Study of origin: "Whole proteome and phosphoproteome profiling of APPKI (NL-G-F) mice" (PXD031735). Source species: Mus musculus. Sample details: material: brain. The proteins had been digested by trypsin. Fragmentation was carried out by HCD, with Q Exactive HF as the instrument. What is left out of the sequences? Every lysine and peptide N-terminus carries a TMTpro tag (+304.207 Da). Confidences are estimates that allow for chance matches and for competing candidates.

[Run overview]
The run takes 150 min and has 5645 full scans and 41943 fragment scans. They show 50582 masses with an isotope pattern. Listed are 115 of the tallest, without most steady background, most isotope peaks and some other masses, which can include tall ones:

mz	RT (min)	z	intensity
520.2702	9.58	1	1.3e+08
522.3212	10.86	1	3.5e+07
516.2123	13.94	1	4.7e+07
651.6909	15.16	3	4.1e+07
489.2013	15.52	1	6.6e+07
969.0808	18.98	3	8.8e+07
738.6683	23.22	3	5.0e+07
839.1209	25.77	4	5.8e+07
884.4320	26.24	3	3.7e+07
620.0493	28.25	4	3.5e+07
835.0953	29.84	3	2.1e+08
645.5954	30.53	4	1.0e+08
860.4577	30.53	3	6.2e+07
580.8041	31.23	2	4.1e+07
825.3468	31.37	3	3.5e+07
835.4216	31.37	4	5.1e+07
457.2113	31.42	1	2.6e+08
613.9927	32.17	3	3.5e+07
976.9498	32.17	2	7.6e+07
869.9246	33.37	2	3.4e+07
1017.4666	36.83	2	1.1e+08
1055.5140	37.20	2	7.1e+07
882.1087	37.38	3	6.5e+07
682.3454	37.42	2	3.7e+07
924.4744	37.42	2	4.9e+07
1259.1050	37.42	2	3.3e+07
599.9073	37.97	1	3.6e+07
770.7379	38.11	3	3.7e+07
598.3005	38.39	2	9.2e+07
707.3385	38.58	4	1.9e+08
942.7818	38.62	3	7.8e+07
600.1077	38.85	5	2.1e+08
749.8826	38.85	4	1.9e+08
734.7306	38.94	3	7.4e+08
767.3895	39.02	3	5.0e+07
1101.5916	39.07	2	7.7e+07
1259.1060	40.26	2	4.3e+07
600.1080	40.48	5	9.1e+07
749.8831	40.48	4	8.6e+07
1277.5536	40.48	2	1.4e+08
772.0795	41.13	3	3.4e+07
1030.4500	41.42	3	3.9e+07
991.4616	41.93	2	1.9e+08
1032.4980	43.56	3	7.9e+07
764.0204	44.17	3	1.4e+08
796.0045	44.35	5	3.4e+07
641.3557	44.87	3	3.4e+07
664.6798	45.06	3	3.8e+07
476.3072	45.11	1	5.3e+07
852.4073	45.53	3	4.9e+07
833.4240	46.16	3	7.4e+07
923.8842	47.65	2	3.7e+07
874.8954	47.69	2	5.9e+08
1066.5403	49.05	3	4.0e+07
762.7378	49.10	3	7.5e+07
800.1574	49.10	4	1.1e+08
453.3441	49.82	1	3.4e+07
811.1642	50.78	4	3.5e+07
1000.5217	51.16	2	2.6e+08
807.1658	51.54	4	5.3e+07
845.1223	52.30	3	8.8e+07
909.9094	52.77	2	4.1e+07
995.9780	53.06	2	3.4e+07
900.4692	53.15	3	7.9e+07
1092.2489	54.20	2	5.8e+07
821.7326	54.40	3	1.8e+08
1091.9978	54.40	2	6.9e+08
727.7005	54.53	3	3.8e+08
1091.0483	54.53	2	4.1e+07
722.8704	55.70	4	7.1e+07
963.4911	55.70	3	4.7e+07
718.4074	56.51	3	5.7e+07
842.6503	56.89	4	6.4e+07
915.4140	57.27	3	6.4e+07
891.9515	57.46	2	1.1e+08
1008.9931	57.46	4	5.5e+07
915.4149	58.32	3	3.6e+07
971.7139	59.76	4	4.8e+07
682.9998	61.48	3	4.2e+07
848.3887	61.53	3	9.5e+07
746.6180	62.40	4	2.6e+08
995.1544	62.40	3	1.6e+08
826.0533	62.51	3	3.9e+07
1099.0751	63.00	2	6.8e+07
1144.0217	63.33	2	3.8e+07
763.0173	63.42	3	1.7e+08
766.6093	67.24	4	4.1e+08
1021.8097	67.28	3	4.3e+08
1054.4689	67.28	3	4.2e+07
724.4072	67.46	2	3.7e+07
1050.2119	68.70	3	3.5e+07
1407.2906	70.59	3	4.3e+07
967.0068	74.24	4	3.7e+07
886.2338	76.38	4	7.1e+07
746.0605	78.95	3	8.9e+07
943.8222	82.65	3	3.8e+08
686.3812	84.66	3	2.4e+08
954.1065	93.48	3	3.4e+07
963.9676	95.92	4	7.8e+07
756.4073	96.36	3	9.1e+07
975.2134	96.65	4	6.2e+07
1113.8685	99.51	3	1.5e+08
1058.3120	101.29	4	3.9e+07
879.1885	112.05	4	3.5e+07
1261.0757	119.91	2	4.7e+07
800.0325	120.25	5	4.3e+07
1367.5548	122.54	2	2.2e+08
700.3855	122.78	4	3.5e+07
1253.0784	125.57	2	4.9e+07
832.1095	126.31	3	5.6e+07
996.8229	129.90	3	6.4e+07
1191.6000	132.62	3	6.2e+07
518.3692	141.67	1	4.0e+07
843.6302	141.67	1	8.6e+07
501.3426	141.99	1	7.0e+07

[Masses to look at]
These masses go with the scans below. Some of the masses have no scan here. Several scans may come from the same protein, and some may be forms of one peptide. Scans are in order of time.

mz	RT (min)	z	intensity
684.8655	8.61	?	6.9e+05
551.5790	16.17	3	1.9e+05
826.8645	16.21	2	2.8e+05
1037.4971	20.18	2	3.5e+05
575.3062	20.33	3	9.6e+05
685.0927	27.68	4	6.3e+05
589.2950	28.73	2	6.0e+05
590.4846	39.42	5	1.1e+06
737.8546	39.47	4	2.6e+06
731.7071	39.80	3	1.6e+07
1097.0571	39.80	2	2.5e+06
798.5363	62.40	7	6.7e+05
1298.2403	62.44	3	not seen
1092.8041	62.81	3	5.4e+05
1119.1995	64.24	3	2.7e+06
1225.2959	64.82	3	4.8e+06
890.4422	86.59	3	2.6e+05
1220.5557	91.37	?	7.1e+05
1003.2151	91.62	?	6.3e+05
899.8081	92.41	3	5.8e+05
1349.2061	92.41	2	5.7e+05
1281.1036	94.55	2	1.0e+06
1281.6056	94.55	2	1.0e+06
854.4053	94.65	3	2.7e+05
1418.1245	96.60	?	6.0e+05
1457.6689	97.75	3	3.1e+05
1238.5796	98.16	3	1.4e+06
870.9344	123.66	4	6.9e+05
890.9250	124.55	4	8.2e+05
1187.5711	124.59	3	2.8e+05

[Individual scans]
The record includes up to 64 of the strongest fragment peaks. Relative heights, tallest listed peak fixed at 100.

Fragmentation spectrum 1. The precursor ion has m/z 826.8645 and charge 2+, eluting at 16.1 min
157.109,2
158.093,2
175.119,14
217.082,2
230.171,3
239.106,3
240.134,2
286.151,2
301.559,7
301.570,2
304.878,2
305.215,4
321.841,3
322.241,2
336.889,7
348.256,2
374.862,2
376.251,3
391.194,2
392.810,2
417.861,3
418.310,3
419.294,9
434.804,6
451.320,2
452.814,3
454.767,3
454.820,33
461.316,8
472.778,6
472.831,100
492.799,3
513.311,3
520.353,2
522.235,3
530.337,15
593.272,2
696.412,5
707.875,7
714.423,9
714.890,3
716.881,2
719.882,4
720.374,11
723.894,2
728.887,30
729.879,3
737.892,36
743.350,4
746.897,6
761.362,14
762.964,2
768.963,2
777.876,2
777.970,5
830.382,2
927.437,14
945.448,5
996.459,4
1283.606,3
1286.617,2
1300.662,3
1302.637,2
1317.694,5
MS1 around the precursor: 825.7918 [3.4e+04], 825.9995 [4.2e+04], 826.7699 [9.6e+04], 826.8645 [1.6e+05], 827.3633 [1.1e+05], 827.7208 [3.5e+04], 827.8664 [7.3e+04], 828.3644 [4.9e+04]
Proposed sequence: RS[Phospho]PS[Phospho]PAAMSER
Probability correct: 0.99
Source protein: VCP nuclear cofactor family member 1 (Vcf1, A2A6P4)
Peak identities: b2-H3PO4 (530.337), y7 (761.362), y9-H3PO4 (927.437), y1 (175.119), b1 (461.316), y7-H2O (743.350), cleaved tag (305.215), y4 (522.235), parent-H3PO4^2 (777.876), y8-H3PO4 (830.382), y1-NH3 (158.093), y5 (593.272), y2-H2O (286.151), y1-H2O (157.109), y3 (391.194)

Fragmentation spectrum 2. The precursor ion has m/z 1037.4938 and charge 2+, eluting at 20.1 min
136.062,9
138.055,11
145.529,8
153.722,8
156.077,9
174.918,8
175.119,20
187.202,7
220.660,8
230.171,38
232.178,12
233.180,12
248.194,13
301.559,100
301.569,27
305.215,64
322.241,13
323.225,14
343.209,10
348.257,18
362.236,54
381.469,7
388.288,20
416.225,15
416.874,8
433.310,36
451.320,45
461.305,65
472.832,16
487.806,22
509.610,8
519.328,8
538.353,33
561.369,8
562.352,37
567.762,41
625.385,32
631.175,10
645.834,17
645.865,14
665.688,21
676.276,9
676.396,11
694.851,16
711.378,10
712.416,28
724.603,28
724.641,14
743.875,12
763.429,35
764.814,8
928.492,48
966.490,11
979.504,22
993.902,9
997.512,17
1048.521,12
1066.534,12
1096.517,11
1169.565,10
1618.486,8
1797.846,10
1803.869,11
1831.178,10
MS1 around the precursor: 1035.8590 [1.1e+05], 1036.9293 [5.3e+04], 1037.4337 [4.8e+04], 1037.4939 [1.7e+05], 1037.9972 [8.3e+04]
Proposed sequence: GVTSNTS[Phospho]DSESSSK
Probability correct: 0.45
Alternative assignments: GVTSNT[Phospho]SDSESSSK 0.40
Localization is not certain.
Source protein: Disks large homolog 3 (Dlg3, P70175)
Peak identities under the best match: b2 (461.305), cleaved tag (305.215), b1 (362.236), y6 (928.492), y1 (451.320), b3 (562.352), a2 (433.310), b5 (763.429), y2 (538.353), y3 (625.385), y4 (712.416), b8-H3PO4 (1048.521)

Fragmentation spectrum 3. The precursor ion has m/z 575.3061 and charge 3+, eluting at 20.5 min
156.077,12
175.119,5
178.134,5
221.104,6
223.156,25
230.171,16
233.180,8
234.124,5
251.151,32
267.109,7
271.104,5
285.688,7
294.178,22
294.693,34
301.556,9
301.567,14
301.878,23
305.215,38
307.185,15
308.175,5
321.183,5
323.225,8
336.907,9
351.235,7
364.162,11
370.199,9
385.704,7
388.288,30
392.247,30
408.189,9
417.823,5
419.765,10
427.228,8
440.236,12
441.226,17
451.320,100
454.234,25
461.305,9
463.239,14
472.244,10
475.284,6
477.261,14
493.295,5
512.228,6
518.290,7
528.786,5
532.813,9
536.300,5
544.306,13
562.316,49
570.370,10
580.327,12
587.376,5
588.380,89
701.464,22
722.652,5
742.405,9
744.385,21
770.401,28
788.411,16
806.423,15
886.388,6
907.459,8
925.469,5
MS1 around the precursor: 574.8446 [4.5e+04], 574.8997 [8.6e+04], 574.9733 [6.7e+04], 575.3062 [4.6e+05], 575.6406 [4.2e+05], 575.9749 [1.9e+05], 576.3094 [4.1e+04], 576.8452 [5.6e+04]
Proposed sequence: STS[Phospho]PEHLHK
Probability correct: 0.98
Source protein: Coiled-coil domain-containing protein 85A (Ccdc85a, Q5SP85)
Peak identities: y1 (451.320), y2 (588.380), b3-H3PO4 (562.316), cleaved tag (305.215), y2^2 (294.693), int. HL (251.151), b1 (392.247), int. HL-CO (223.156), y3 (701.464), b5-H3PO4 (788.411), b6-H3PO4^2 (463.239), int. PEH (364.162), y4^2 (419.765), y2-H2O (570.370), y6^2 (532.813), int. EH (267.109), y3^2 (351.235), b5 (886.388), b2-H2O (475.284), b6^2 (512.228), b6-H3PO4 (925.469), b2 (493.295)

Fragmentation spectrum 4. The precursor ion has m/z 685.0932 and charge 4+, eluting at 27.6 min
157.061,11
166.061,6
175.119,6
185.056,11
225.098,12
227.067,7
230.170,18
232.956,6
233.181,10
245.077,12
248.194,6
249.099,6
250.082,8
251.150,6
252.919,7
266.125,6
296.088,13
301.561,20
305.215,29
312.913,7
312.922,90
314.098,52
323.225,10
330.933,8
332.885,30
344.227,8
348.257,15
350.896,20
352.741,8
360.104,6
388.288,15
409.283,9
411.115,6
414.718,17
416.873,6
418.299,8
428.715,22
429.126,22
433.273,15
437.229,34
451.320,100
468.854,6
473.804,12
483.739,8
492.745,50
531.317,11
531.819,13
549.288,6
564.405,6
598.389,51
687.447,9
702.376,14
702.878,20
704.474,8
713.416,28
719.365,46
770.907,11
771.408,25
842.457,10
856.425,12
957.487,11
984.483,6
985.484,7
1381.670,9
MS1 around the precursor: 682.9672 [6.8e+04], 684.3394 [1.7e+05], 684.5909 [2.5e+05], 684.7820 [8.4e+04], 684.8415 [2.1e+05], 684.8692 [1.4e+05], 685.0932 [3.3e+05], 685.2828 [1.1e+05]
Proposed sequence: QGGGDHQIHSAS[Phospho]DDEIPRK via the M+2 peak
Probability correct: 0.50
Alternative assignments: QGGGDHQIHS[Phospho]ASDDEIPRK via the M+2 peak 0.45
Localization is not certain.
Source protein: BTB/POZ domain-containing protein 8 (Btbd8, D3YUB6)
Peak identities under the best match: y1 (451.320), b7^2 (492.745), b5 (719.365), cleaved tag (305.215), y11-H3PO4^2+i (771.408), b6^2 (428.715), y10-H3PO4^2+i (702.878), b1 (433.273), y10-H3PO4^2 (702.376), y6^2+i (531.819), y5^2 (473.804), b6 (856.425), y11-H3PO4^2 (770.907), y6^2 (531.317), y4^2 (409.283), y3-NH3 (687.447), y3^2 (352.741), b7-H2O^2 (483.739), y3-NH3^2 (344.227), y3 (704.474), b7+i (985.484), b8^2 (549.288), b7 (984.483), int. DDE (360.104)

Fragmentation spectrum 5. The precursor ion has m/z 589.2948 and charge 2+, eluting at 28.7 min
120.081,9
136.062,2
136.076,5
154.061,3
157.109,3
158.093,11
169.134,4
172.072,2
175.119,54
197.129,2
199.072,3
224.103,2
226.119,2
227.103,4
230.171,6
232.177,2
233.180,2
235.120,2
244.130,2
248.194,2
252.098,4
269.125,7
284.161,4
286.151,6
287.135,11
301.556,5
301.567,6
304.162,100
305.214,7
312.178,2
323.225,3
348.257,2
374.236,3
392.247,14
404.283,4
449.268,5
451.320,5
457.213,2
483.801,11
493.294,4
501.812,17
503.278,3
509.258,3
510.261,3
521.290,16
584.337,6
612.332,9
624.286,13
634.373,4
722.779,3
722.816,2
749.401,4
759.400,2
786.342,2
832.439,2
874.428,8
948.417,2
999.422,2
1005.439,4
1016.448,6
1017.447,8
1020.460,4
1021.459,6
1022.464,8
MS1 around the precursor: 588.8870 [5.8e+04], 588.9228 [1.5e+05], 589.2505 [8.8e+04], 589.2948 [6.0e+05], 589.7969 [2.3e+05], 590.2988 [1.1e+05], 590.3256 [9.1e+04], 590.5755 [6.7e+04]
Proposed sequence: SGYFDER
Probability correct: 0.99
Source protein: Creatine kinase U-type, mitochondrial (Ckmt1, P30275)
Peak identities: y2 (304.162), y1 (175.119), b1 (392.247), y1-NH3 (158.093), y2-NH3 (287.135), b3 (612.332), imm(F) (120.081), b5 (874.428), cleaved tag (305.214), a3 (584.337), y2-H2O (286.151), b2 (449.268), imm(Y) (136.076), y1-H2O (157.109), b4 (759.400), y6 (786.342)

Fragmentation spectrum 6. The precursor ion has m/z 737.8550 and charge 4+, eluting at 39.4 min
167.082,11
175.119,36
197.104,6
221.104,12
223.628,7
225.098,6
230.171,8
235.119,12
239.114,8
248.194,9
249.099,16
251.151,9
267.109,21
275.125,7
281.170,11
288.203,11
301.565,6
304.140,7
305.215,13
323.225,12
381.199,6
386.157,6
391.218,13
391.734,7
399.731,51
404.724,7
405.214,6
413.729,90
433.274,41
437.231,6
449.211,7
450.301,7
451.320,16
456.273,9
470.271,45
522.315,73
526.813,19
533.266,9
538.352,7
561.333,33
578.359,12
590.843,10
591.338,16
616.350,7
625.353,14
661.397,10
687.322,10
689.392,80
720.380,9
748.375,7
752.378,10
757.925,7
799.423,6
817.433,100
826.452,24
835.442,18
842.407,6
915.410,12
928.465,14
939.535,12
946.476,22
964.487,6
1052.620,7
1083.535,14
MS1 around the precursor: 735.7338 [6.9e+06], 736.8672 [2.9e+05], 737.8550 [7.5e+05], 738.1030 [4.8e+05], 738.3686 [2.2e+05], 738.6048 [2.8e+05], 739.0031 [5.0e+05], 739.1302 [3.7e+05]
Proposed sequence: QQQHLLQS[Phospho]PVSHHEPES[Phospho]PHLR
Probability correct: 0.98
Source protein: Brefeldin A-inhibited guanine nucleotide-exchange protein 1 (Arfgef1, G3X9K3)
Peak identities: y7-H3PO4 (817.433), b4^2 (413.729), b3 (689.392), y4 (522.315), b5^2 (470.271), b1 (433.274), y1 (175.119), b2 (561.333), b4 (826.452), y8-H3PO4 (946.476), int. HE (267.109), b6^2 (526.813), y5-H3PO4 (591.338), int. HE-H2O (249.099), y9-H3PO4 (1083.535), b8-H3PO4^2 (625.353), cleaved tag (305.215), b5 (939.535), int. PH (235.119), y7 (915.410), y2 (288.203), int. PVSHHE (687.322), a3 (661.397), y13-H3PO4^2 (752.378), b7^2 (590.843), int. HL (251.151), y6-H3PO4 (720.380), int. HE-CO (239.114), b4-H2O^2 (404.724), b6 (1052.620), int. HH (275.125), int. SH-CO (197.104), b4-NH3^2 (405.214), int. SH (225.098)

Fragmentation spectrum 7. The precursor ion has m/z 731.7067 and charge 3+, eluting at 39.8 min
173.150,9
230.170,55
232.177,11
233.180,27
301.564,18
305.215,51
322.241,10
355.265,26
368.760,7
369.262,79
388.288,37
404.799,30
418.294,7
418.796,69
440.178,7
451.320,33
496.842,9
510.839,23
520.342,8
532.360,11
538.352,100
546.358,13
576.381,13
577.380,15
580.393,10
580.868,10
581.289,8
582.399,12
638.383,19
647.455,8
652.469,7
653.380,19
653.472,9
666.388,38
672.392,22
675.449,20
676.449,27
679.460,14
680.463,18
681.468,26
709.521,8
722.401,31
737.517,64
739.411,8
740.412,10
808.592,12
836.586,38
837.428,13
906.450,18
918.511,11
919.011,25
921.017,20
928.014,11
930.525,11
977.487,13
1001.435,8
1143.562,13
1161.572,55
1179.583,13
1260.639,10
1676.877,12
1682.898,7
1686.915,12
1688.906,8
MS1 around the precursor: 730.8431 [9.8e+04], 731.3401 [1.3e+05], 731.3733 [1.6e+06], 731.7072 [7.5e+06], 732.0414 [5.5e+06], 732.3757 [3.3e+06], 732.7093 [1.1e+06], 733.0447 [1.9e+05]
Proposed sequence: KVPSAS[Phospho]DS[Phospho]DSK
Probability correct: 0.99
Source protein: Hepatoma-derived growth factor-related protein 2 (Hdgfl2, Q3UMU9)
Peak identities: y2 (538.352), b1^2 (369.262), b2^2 (418.796), b1 (737.517), cleaved tag (305.215), b2 (836.586), y1 (451.320), y4-H3PO4 (722.401), b4^2 (510.839), b7-H3PO4^2 (638.383), y3 (653.380), b5^2 (546.358), y5-H3PO4 (837.428), a2 (808.592), b6-H3PO4^2 (580.868), a1 (709.521), y2-H2O (520.342)

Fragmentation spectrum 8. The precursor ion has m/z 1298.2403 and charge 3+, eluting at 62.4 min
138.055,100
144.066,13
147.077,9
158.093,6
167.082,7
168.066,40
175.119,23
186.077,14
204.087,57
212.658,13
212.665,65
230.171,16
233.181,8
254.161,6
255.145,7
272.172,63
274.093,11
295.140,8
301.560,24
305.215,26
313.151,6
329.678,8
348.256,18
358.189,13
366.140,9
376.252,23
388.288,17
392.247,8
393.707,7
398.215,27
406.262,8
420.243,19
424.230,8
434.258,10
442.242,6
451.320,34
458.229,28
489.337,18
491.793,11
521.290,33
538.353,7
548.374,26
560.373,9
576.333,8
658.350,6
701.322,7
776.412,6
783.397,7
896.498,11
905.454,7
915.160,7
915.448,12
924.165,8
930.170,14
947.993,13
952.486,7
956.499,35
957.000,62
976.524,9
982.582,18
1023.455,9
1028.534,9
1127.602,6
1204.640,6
Proposed sequence: DSSGQEDET[Phospho]QSSN[Deamidated]DDPSQSVTSQDAQEIIRPR via the M+1 peak
Probability correct: 0.20
Alternative assignments: DSSGQEDET[Phospho]QSSNDDPSQSVTSQDAQEIIRPR via the M+2 peak 0.10; DSSGQEDET[Phospho]Q[Deamidated]SSNDDPSQSVTSQDAQEIIRPR via the M+1 peak 0.10; DSSGQEDETQS[Phospho]SNDDPSQSVTSQDAQEIIRPR via the M+2 peak 0.05
Source protein: Mesoderm induction early response protein 1 (Mier1, Q5UAK0), if the peptide is right
Peak identities under the best match: y2 (272.172), y17^2+i (957.000), y17^2 (956.499), cleaved tag (305.215), y1 (175.119), b1 (420.243), y8 (982.582), y17-NH3^2 (947.993), y8^2 (491.793), b7 (1023.455), y6^2 (392.247), y2-NH3 (255.145), y1-NH3 (158.093), y2-H2O (254.161)

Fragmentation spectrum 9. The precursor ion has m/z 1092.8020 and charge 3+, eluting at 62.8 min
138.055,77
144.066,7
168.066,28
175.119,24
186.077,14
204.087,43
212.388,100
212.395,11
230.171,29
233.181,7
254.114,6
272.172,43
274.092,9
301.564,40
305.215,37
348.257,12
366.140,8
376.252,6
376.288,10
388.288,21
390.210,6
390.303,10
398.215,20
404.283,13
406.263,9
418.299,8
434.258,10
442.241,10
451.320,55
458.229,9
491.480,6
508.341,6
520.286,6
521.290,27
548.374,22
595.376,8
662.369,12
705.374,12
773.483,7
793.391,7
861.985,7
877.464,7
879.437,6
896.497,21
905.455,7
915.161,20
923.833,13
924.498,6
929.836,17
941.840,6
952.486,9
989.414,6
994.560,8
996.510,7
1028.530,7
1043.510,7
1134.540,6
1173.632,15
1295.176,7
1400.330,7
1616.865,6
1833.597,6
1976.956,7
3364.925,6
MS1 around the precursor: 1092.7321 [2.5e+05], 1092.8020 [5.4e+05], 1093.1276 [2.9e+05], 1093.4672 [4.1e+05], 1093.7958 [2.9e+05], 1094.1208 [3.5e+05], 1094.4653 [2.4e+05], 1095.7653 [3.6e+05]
Proposed sequence: no peptide assigned

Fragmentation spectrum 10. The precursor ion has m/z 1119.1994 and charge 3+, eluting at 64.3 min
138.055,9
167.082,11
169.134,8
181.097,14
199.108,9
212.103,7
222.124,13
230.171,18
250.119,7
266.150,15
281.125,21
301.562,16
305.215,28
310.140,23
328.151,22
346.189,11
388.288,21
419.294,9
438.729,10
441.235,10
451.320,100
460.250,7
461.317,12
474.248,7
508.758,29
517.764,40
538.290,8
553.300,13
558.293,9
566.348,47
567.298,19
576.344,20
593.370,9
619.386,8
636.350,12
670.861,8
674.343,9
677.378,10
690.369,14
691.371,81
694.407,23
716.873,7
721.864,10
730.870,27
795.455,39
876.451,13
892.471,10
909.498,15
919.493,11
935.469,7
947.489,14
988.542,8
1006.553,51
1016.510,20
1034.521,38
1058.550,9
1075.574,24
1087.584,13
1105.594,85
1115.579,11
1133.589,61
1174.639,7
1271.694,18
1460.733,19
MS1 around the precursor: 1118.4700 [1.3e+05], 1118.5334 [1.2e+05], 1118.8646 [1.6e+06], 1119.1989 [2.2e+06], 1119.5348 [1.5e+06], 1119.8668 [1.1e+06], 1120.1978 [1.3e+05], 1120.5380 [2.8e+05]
Proposed sequence: no reliable match

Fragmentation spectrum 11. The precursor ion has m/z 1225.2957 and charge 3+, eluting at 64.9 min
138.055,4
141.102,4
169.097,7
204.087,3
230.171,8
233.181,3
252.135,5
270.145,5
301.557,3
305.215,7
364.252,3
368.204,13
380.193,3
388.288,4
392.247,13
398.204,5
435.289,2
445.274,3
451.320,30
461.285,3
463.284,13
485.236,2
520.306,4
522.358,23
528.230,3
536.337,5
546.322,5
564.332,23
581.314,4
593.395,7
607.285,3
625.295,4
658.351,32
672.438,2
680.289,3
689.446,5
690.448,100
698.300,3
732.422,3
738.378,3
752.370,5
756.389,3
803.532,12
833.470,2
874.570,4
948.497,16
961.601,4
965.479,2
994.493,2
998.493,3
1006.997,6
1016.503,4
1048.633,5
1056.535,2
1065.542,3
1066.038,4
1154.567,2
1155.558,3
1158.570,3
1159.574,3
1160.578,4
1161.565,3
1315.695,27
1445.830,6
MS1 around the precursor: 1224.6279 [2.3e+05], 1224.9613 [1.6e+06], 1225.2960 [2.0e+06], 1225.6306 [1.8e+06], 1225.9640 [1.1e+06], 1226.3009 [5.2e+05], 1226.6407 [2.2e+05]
Proposed sequence: no peptide assigned

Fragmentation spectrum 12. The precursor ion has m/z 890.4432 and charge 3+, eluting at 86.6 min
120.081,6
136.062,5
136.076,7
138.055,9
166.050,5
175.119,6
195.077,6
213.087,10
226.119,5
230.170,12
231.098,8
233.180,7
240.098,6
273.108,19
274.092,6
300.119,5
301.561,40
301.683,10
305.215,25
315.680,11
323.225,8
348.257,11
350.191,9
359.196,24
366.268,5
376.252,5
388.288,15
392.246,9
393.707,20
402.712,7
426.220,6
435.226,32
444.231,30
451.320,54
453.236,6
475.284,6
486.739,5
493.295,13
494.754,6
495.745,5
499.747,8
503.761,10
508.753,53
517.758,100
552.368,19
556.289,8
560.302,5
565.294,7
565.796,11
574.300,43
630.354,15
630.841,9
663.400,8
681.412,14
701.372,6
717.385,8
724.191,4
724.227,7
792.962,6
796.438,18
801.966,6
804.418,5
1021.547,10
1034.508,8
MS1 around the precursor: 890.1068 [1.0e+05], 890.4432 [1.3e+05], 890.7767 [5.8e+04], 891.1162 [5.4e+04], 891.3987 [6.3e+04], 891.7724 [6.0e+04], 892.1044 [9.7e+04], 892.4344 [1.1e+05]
Proposed sequence: STHSSTELLASMGS[Phospho]VDETK via the M+1 peak
Probability correct: 0.65
Alternative assignments: STHSSTELLAS[Phospho]MGSVDETK via the M+1 peak 0.30
Localization is not certain.
Source protein: BTB/POZ domain-containing protein 8 (Btbd8, D3YUB6)
Peak identities under the best match: b7^2 (517.758), y1 (451.320), b7-H2O^2 (508.753), b8^2 (574.300), b6-H2O^2 (444.231), cleaved tag (305.215), b4^2 (359.196), b5-H2O^2 (393.707), y2 (552.368), y4 (796.438), b3 (630.354), y3 (681.412), b2 (493.295), b8-H2O^2+i (565.796), b3^2 (315.680), y7-H3PO4 (1021.547), int. TE-H2O (213.087), b9^2 (630.841), b1 (392.246), b4-H2O^2 (350.191), int. TE (231.098), y3-H2O (663.400), b4 (717.385), b7 (1034.508), b5^2 (402.712), b8-H2O^2 (565.294), b2-H2O (475.284), b6^2 (453.236), b5 (804.418)

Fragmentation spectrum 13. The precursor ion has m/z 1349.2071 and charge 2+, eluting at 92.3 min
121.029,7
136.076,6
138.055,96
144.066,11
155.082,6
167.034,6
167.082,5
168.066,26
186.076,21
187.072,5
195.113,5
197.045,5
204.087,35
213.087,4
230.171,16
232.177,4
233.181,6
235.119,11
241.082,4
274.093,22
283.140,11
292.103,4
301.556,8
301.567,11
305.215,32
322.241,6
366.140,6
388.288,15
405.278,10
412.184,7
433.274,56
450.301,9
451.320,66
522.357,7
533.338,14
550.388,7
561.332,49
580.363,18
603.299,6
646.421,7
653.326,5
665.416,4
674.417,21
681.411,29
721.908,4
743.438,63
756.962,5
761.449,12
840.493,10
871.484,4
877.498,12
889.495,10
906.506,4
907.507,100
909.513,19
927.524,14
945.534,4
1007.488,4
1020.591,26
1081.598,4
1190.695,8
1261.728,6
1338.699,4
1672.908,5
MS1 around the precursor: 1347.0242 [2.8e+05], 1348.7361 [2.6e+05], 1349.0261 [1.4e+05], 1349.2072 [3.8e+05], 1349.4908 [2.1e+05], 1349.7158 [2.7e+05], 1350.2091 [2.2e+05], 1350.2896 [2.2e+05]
Proposed sequence: QQLSPS[Phospho]PGQEAGILPETEK
Probability correct: 0.85
Alternative assignments: QQLS[Phospho]PSPGQEAGILPETEK 0.15
Localization is not certain.
Source protein: Cytoplasmic polyadenylation element-binding protein 4 (Cpeb4, Q7TN98)
Peak identities under the best match: y5 (907.507), y1 (451.320), b4-H2O (743.438), b1 (433.274), b2 (561.332), cleaved tag (305.215), y3 (681.411), y6 (1020.591), b3 (674.417), y2 (580.363), b6-H3PO4 (927.524), a2 (533.338), b4 (761.449), int. PGQ (283.140), y5-H2O (889.495), a1 (405.278), b5-H2O (840.493), y8 (1190.695), int. PGQE (412.184), a3 (646.421), y9 (1261.728), int. PG (155.082), y13 (1672.908), b6-H2O (1007.488), b10-H3PO4 (1338.699), b8-H3PO4 (1081.598)

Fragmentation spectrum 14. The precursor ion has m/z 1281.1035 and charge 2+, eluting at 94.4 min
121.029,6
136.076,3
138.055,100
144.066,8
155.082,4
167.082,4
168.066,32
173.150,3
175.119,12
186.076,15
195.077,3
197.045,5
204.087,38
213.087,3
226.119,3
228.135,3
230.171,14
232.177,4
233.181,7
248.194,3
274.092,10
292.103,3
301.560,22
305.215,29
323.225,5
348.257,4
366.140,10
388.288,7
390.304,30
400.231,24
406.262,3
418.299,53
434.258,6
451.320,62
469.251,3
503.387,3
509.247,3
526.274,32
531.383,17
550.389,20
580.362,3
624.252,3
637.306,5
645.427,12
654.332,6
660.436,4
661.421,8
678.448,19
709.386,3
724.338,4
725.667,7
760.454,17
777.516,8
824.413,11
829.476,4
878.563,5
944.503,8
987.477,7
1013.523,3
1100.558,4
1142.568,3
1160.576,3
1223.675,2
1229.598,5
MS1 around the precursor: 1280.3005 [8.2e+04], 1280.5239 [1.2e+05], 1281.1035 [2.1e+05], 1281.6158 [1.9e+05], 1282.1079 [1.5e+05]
Proposed sequence: IINDS[Phospho]DSES[Phospho]EETVQVK
Probability correct: 0.55
Alternative assignments: IINDS[Phospho]DS[Phospho]ESEETVQVK 0.35; IINDSDS[Phospho]ES[Phospho]EETVQVK 0.10
Localization is not certain.
Source protein: Replication factor C subunit 1 (Rfc1, G3UWX1)
Peak identities under the best match: y1 (451.320), b1 (418.299), a1 (390.304), cleaved tag (305.215), y2 (550.389), y3 (678.448), b4 (760.454), b2 (531.383), b3 (645.427), y3-NH3 (661.421), b6-H3PO4 (944.503), y4 (777.516), y5 (878.563), y3-H2O (660.436), b5-H3PO4 (829.476), a2 (503.387), b8-H3PO4 (1160.576)

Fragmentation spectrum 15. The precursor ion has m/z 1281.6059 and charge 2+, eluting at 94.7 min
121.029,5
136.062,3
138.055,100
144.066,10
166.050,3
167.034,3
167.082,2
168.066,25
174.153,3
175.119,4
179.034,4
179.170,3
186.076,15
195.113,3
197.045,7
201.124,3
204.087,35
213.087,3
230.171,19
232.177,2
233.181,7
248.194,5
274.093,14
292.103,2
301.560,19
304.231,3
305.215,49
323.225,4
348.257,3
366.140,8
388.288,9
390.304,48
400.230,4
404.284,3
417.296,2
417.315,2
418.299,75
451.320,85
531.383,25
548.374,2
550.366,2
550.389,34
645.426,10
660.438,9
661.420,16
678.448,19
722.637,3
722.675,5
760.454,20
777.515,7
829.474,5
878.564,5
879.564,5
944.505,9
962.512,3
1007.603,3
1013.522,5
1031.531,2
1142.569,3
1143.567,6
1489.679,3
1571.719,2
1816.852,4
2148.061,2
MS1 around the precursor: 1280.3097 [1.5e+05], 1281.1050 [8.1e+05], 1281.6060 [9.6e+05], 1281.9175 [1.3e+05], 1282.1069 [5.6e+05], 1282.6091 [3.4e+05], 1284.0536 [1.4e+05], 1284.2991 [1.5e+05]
Proposed sequence: IINDSDS[Phospho]ES[Phospho]EETVQVK via the M+1 peak
Probability correct: 0.80
Alternative assignments: IINDS[Phospho]DSES[Phospho]EETVQVK via the M+1 peak 0.15
Localization is not certain.
Source protein: Replication factor C subunit 1 (Rfc1, G3UWX1)
Peak identities under the best match: y1 (451.320), b1 (418.299), cleaved tag (305.215), a1 (390.304), y2 (550.389), b2 (531.383), b4 (760.454), y3 (678.448), y3-NH3 (661.420), b3 (645.426), y3-H2O (660.438), b6-H2O (944.505), y4 (777.515), y5+i (879.564), b5-H2O (829.474), y5 (878.564), int. TV (201.124), y6 (1007.603), b6 (962.512), b7-H3PO4 (1031.531)

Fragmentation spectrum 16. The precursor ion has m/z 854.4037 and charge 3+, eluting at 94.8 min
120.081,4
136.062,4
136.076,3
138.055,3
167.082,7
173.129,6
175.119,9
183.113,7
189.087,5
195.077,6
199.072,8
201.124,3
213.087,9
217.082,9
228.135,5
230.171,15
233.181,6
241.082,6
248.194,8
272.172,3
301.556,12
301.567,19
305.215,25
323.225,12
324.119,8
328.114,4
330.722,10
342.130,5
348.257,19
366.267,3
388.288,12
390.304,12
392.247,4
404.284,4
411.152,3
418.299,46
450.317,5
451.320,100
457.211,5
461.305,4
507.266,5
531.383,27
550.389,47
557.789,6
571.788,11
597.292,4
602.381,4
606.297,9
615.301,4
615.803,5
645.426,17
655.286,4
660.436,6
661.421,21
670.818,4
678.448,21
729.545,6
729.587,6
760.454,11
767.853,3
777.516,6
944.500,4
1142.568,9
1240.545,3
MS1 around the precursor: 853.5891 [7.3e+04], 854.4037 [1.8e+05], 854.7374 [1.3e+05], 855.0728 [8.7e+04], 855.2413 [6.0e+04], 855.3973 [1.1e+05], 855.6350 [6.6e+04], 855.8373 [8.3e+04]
Proposed sequence: IINDS[Phospho]DS[Phospho]ESEETVQVK
Probability correct: 0.60
Alternative assignments: IINDS[Phospho]DSES[Phospho]EETVQVK 0.20; IINDS[Phospho]DSESEET[Phospho]VQVK 0.10
Localization is not certain.
Source protein: Replication factor C subunit 1 (Rfc1, G3UWX1)
Peak identities under the best match: y1 (451.320), y2 (550.389), b1 (418.299), b2 (531.383), cleaved tag (305.215), y3-NH3 (661.421), y3 (678.448), b3 (645.426), a1 (390.304), b4 (760.454), int. ES (217.082), int. ES-H2O (199.072), int. TV-H2O (183.113), y3-H2O (660.436), y4 (777.516), int. TV-CO (173.129), int. ES-CO (189.087), int. IN (228.135), b6-H3PO4 (944.500), int. TV (201.124), b8-H3PO4 (1240.545)

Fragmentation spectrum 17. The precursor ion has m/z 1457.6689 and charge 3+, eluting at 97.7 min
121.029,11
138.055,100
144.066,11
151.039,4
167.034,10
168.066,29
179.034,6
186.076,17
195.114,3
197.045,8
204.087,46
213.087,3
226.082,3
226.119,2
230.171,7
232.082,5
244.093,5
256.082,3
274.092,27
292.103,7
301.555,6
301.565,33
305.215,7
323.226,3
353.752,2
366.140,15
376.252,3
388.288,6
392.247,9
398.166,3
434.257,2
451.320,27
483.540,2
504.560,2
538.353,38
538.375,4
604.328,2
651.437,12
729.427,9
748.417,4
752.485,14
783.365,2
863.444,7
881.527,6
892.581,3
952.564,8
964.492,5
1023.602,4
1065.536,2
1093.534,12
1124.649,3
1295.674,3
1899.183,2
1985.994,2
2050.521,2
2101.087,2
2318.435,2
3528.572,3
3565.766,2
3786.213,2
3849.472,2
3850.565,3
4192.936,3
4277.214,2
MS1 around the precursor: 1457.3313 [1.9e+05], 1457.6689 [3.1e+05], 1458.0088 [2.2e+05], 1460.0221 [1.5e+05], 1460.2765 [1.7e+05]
Proposed sequence: SLQDDTEPENGS[Phospho]DISSAENEQTEADQATAAETLSK via the M+1 peak
Probability correct: 0.25
Alternative assignments: SLQDDTEPENGSDISS[Phospho]AENEQTEADQATAAETLSK via the M+1 peak 0.20; SLQDDTEPENGSDIS[Phospho]SAENEQTEADQATAAETLSK via the M+1 peak 0.20; SLQDDTEPENGSDISSAENEQT[Phospho]EADQATAAETLSK via the M+1 peak 0.15
Localization is not certain.
Source protein: Brefeldin A-inhibited guanine nucleotide-exchange protein 1 (Arfgef1, G3X9K3), if the peptide is right
Peak identities under the best match: y2 (538.353), y1 (451.320), y4 (752.485), y3 (651.437), b7 (1093.534), b1 (392.247), y6 (952.564), cleaved tag (305.215), b5 (863.444), y5 (881.527), b6 (964.492), y7 (1023.602), b4 (748.417), y8 (1124.649), int. PENG (398.166), a7 (1065.536)

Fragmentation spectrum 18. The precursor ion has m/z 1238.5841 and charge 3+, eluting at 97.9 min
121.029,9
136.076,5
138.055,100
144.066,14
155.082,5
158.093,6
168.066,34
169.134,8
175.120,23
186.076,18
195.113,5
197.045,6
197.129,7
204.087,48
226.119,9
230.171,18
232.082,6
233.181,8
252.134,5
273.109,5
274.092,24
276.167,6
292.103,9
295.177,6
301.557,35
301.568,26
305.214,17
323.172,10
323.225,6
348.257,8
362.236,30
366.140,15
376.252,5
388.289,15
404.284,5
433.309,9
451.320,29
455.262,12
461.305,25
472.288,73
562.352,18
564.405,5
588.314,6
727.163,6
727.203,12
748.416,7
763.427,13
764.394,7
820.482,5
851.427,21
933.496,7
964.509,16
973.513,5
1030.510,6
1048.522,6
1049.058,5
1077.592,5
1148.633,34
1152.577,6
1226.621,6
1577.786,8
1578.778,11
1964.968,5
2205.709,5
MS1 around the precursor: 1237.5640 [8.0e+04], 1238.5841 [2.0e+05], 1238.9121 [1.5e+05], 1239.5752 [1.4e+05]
Proposed sequence: GVTSNTS[Phospho]DS[Phospho]ESSSKGQEDAILSYEPVTR via the M+1 peak
Probability correct: 0.15
Alternative assignments: GVTSNTS[Phospho]DSESS[Phospho]SKGQEDAILSYEPVTR via the M+1 peak 0.15; GVTSNT[Phospho]SDS[Phospho]ESSSKGQEDAILSYEPVTR via the M+1 peak 0.15; GVTSNT[Phospho]SDSESS[Phospho]SKGQEDAILSYEPVTR via the M+1 peak 0.10
Localization is not certain.
Source protein: Disks large homolog 3 (Dlg3, P70175), if the peptide is right
Peak identities under the best match: y4 (472.288), y10 (1148.633), b1 (362.236), b2 (461.305), y1 (175.120), y7 (851.427), b3 (562.352), cleaved tag (305.214), y8 (964.509), b5 (763.427), y4-NH3 (455.262), y14+i (1578.778), a2 (433.309), y14 (1577.786), b7-H3PO4 (933.496), y6 (764.394), y2 (276.167), b8-H3PO4 (1048.522), y1-NH3 (158.093), y9 (1077.592), imm(Y) (136.076), y16^2 (1049.058)

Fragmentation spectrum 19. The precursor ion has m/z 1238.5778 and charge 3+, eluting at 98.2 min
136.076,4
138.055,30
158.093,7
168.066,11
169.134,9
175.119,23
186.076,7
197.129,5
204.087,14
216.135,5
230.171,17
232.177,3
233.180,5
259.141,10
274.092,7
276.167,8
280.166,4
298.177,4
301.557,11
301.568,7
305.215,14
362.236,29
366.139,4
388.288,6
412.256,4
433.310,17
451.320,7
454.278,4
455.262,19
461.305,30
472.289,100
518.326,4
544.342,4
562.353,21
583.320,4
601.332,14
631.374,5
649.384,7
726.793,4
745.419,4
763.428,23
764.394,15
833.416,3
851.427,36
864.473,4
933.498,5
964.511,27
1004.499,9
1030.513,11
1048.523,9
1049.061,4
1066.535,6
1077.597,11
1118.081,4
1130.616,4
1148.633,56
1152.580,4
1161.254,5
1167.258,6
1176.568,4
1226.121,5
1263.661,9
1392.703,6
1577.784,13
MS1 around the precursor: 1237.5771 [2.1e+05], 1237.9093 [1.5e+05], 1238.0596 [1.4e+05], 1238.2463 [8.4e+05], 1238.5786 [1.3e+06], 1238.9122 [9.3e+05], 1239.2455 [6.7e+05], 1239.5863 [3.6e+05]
Proposed sequence: GVTSNTSDS[Phospho]ESS[Phospho]SKGQEDAILSYEPVTR via the M+1 peak
Probability correct: 0.30
Alternative assignments: GVTSNTSDS[Phospho]ES[Phospho]SSKGQEDAILSYEPVTR via the M+1 peak 0.20; GVTSNTSDSES[Phospho]S[Phospho]SKGQEDAILSYEPVTR via the M+1 peak 0.20; GVTSNTS[Phospho]DSESS[Phospho]SKGQEDAILSYEPVTR via the M+1 peak 0.05
Localization is not certain.
Source protein: Disks large homolog 3 (Dlg3, P70175), if the peptide is right
Peak identities under the best match: y4 (472.289), y10 (1148.633), y7 (851.427), b2 (461.305), b1 (362.236), y8 (964.511), b5 (763.428), y1 (175.119), b3 (562.353), y4-NH3 (455.262), a2 (433.310), y6 (764.394), cleaved tag (305.215), y5 (601.332), y14 (1577.784), y9 (1077.597), y2-NH3 (259.141), int. PV-CO (169.134), b8-H2O (1048.523), y11 (1263.661), y2 (276.167), b4 (649.384), y1-NH3 (158.093), y12 (1392.703), b8 (1066.535), b7-H2O (933.498), int. PV (197.129), b4-H2O (631.374), b5-H2O (745.419), y16^2 (1049.061), int. PVT-H2O (280.166), y5-H2O (583.320), b6 (864.473), int. PVT (298.177), y4-H2O (454.278), y10-H2O (1130.616), b3-H2O (544.342), imm(Y) (136.076), y7-H2O (833.416)

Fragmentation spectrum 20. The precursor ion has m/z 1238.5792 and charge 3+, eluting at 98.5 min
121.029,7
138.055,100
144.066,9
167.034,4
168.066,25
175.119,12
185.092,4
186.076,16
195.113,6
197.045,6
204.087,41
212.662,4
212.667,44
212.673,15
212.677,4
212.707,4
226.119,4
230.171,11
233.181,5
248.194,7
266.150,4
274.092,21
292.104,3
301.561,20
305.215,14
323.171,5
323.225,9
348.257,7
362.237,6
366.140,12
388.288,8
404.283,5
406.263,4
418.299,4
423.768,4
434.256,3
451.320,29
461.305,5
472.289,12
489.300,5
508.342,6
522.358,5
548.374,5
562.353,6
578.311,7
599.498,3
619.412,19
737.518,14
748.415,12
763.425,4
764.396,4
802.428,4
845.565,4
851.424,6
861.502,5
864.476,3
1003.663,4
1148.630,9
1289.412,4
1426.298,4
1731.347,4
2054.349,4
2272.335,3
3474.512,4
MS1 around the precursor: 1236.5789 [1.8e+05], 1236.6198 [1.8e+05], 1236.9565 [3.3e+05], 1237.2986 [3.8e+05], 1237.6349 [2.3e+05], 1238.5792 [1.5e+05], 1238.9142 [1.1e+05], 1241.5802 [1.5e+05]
Proposed sequence: GVTSNTS[Phospho]DSES[Phospho]SSKGQEDAILSYEPVTR via the M+1 peak
Probability correct: 0.15
Alternative assignments: GVTSNTS[Phospho]DSESSS[Phospho]KGQEDAILSYEPVTR via the M+1 peak 0.15; GVTSNTS[Phospho]DSESS[Phospho]SKGQEDAILSYEPVTR via the M+1 peak 0.15; GVTSNTS[Phospho]DS[Phospho]ESSSKGQEDAILSYEPVTR via the M+1 peak 0.15
Localization is not certain.
Source protein: Disks large homolog 3 (Dlg3, P70175), if the peptide is right
Peak identities under the best match: cleaved tag (305.215), y4 (472.289), y1 (175.119), y10 (1148.630), b3 (562.353), y7 (851.424), b1 (362.237), b2 (461.305), y6 (764.396), b5 (763.425), b6 (864.476)

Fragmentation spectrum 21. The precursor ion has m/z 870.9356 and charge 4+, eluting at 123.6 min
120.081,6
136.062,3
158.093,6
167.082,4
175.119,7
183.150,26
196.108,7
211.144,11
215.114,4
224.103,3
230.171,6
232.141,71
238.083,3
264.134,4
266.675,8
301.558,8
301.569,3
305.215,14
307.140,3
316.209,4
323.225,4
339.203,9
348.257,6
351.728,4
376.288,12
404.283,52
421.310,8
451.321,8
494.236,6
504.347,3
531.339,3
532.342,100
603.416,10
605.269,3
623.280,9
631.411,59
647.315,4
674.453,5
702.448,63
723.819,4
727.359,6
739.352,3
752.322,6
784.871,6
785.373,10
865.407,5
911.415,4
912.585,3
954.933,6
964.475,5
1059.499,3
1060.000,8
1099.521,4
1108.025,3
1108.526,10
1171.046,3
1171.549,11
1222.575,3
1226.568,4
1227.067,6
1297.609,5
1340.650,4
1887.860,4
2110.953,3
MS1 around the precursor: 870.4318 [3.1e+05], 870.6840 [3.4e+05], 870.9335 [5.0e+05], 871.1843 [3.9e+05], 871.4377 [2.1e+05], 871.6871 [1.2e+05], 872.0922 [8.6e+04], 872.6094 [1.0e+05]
Proposed sequence: VQVAPLQGS[Phospho]PPLSHDDRGFEVIEEFDGR via the M+2 peak
Probability correct: 0.98
Source protein: Tight junction protein 2 (Tjp2, Q9Z0U1)
Peak identities: b2 (532.342), y2 (232.141), b4 (702.448), b3 (631.411), b1 (404.283), int. PL-CO (183.150), cleaved tag (305.215), a1 (376.288), int. PL (211.144), y21-H3PO4^2+i (1171.549), y19^2+i (1108.526), a3 (603.416), y13^2+i (785.373), y5 (623.280), int. PLQ (339.203), y18^2+i (1060.000), y1 (175.119), y13^2 (784.871), y1-NH3 (158.093), y4 (494.236), imm(F) (120.081), y12^2 (727.359), y6 (752.322), y7 (865.407), y11 (1297.609), y8 (964.475), a4 (674.453), y2-NH3 (215.114), y19-NH3^2 (1099.521), int. PPLSHD (647.315), a2 (504.347), y5-H2O (605.269), y19^2 (1108.025), y10-H2O (1222.575), y21-H3PO4^2 (1171.046), b6 (912.585), y18^2 (1059.499)

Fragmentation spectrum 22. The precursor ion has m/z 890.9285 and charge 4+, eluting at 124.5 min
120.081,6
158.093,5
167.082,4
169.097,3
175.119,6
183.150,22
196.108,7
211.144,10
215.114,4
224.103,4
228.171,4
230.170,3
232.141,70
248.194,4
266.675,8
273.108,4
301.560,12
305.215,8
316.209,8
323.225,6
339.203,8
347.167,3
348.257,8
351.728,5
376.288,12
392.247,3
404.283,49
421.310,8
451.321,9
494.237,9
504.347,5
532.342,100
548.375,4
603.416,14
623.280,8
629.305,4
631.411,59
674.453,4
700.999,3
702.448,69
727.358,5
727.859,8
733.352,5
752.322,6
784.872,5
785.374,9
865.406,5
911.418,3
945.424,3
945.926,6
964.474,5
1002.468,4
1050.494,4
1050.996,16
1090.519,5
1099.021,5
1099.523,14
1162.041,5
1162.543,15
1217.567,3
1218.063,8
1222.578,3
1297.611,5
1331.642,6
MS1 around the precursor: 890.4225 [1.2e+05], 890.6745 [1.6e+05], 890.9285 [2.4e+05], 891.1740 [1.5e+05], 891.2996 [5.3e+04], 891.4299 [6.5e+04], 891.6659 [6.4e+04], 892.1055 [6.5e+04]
Proposed sequence: VQVAPLQGS[Phospho]PPLS[Phospho]HDDRGFEVIEEFDGR via the M+2 peak
Probability correct: 0.98
Source protein: Tight junction protein 2 (Tjp2, Q9Z0U1)
Peak identities: b2 (532.342), y2 (232.141), b4 (702.448), b3 (631.411), b1 (404.283), int. PL-CO (183.150), y18-H3PO4^2+i (1050.996), a3 (603.416), y19-H3PO4^2+i (1099.523), a1 (376.288), int. PL (211.144), y13^2+i (785.374), y4 (494.237), int. PLQ (339.203), cleaved tag (305.215), y5 (623.280), y12^2+i (727.859), y6 (752.322), y1 (175.119), y16-H3PO4^2+i (945.926), imm(F) (120.081), a2 (504.347), y13^2 (784.872), y7 (865.406), y12^2 (727.358), y19-H3PO4^2 (1099.021), y8 (964.474), y1-NH3 (158.093), y11 (1297.611), y2-NH3 (215.114), y18-H3PO4^2 (1050.494), a4 (674.453), y10-H2O (1222.578), y3 (347.167), y16-H3PO4^2 (945.424), int. AP (169.097)

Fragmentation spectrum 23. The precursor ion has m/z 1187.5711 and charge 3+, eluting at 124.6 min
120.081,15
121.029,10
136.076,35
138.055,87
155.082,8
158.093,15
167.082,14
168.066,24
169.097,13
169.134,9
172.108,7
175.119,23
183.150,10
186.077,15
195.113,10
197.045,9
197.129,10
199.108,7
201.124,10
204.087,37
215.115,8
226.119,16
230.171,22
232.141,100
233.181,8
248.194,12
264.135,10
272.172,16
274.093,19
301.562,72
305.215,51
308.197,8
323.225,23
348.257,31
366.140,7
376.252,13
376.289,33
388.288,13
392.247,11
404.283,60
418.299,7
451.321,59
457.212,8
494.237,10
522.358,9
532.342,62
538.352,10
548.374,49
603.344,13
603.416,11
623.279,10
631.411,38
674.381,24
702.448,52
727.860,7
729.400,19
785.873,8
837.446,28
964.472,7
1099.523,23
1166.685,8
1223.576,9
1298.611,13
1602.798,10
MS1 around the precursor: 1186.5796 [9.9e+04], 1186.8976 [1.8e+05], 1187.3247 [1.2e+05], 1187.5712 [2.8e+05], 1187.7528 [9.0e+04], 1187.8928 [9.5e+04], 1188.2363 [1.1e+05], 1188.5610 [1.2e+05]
Proposed sequence: VQVAPLQGS[Phospho]PPLS[Phospho]HDDRGFEVIEEFDGR via the M+2 peak
Probability correct: 0.90
Source protein: Tight junction protein 2 (Tjp2, Q9Z0U1)
Peak identities: y2 (232.141), b2 (532.342), b1 (404.283), b4 (702.448), cleaved tag (305.215), b3 (631.411), a1 (376.289), y1 (175.119), y1-NH3 (158.093), imm(F) (120.081), a3 (603.416), y4 (494.237), y5 (623.279), int. PPL (308.197), b9-H3PO4 (1166.685), y2-NH3 (215.115), y8 (964.472)

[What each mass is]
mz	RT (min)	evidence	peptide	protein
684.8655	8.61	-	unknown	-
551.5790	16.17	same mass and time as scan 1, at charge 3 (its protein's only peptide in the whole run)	RS[Phospho]PS[Phospho]PAAMSER	Vcf1 (rests on one peptide)
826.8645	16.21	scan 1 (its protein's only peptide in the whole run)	RS[Phospho]PS[Phospho]PAAMSER	Vcf1 (rests on one peptide)
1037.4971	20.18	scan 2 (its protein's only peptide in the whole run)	GVTSNTS[Phospho]DSESSSK (site uncertain)	Dlg3 (rests on one peptide)
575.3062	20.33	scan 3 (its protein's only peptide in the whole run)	STS[Phospho]PEHLHK	Ccdc85a (rests on one peptide)
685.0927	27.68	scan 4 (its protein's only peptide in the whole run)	QGGGDHQIHSAS[Phospho]DDEIPRK via the M+2 peak (site uncertain)	Btbd8 (rests on one peptide)
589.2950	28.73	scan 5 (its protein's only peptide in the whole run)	SGYFDER	Ckmt1 (rests on one peptide)
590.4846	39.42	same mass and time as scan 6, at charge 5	QQQHLLQS[Phospho]PVSHHEPES[Phospho]PHLR	Arfgef1
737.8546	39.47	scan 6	QQQHLLQS[Phospho]PVSHHEPES[Phospho]PHLR	Arfgef1
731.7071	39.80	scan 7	KVPSAS[Phospho]DS[Phospho]DSK	Hdgfl2
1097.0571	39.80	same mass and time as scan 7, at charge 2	KVPSAS[Phospho]DS[Phospho]DSK	Hdgfl2
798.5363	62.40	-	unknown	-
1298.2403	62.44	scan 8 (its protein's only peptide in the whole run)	DSSGQEDET[Phospho]QSSN[Deamidated]DDPSQSVTSQDAQEIIRPR via the M+1 peak (only a guess)	Mier1, if the peptide is right (rests on one peptide)
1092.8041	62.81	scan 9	unknown	-
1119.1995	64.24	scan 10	unknown	-
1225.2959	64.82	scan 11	unknown	-
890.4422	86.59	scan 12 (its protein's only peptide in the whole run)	STHSSTELLASMGS[Phospho]VDETK via the M+1 peak (site uncertain)	Btbd8 (rests on one peptide)
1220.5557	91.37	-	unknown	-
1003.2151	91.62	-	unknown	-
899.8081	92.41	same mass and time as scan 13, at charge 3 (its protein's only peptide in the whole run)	QQLSPS[Phospho]PGQEAGILPETEK (site uncertain)	Cpeb4 (rests on one peptide)
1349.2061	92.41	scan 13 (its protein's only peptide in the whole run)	QQLSPS[Phospho]PGQEAGILPETEK (site uncertain)	Cpeb4 (rests on one peptide)
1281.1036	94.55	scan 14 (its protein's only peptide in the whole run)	IINDS[Phospho]DSES[Phospho]EETVQVK (site uncertain)	Rfc1 (rests on one peptide)
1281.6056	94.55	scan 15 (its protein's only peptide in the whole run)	IINDSDS[Phospho]ES[Phospho]EETVQVK via the M+1 peak (site uncertain)	Rfc1 (rests on one peptide)
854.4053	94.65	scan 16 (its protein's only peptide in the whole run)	IINDS[Phospho]DS[Phospho]ESEETVQVK (site uncertain)	Rfc1 (rests on one peptide)
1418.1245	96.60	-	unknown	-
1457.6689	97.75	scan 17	SLQDDTEPENGS[Phospho]DISSAENEQTEADQATAAETLSK via the M+1 peak (only a guess)	Arfgef1, if the peptide is right
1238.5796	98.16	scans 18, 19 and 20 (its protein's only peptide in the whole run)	GVTSNTSDS[Phospho]ESS[Phospho]SKGQEDAILSYEPVTR via the M+1 peak (only a guess)	Dlg3, if the peptide is right (rests on one peptide)
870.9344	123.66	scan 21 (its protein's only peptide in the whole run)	VQVAPLQGS[Phospho]PPLSHDDRGFEVIEEFDGR via the M+2 peak	Tjp2 (rests on one peptide)
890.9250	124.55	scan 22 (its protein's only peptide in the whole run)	VQVAPLQGS[Phospho]PPLS[Phospho]HDDRGFEVIEEFDGR via the M+2 peak	Tjp2 (rests on one peptide)
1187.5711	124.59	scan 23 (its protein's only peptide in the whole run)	VQVAPLQGS[Phospho]PPLS[Phospho]HDDRGFEVIEEFDGR via the M+2 peak	Tjp2 (rests on one peptide)

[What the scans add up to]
- Scans 4 and 12: 2 peptides of BTB/POZ domain-containing protein 8 (Btbd8, D3YUB6). These scans cover residues 719-737 and 1286-1304 of its 1751 residues.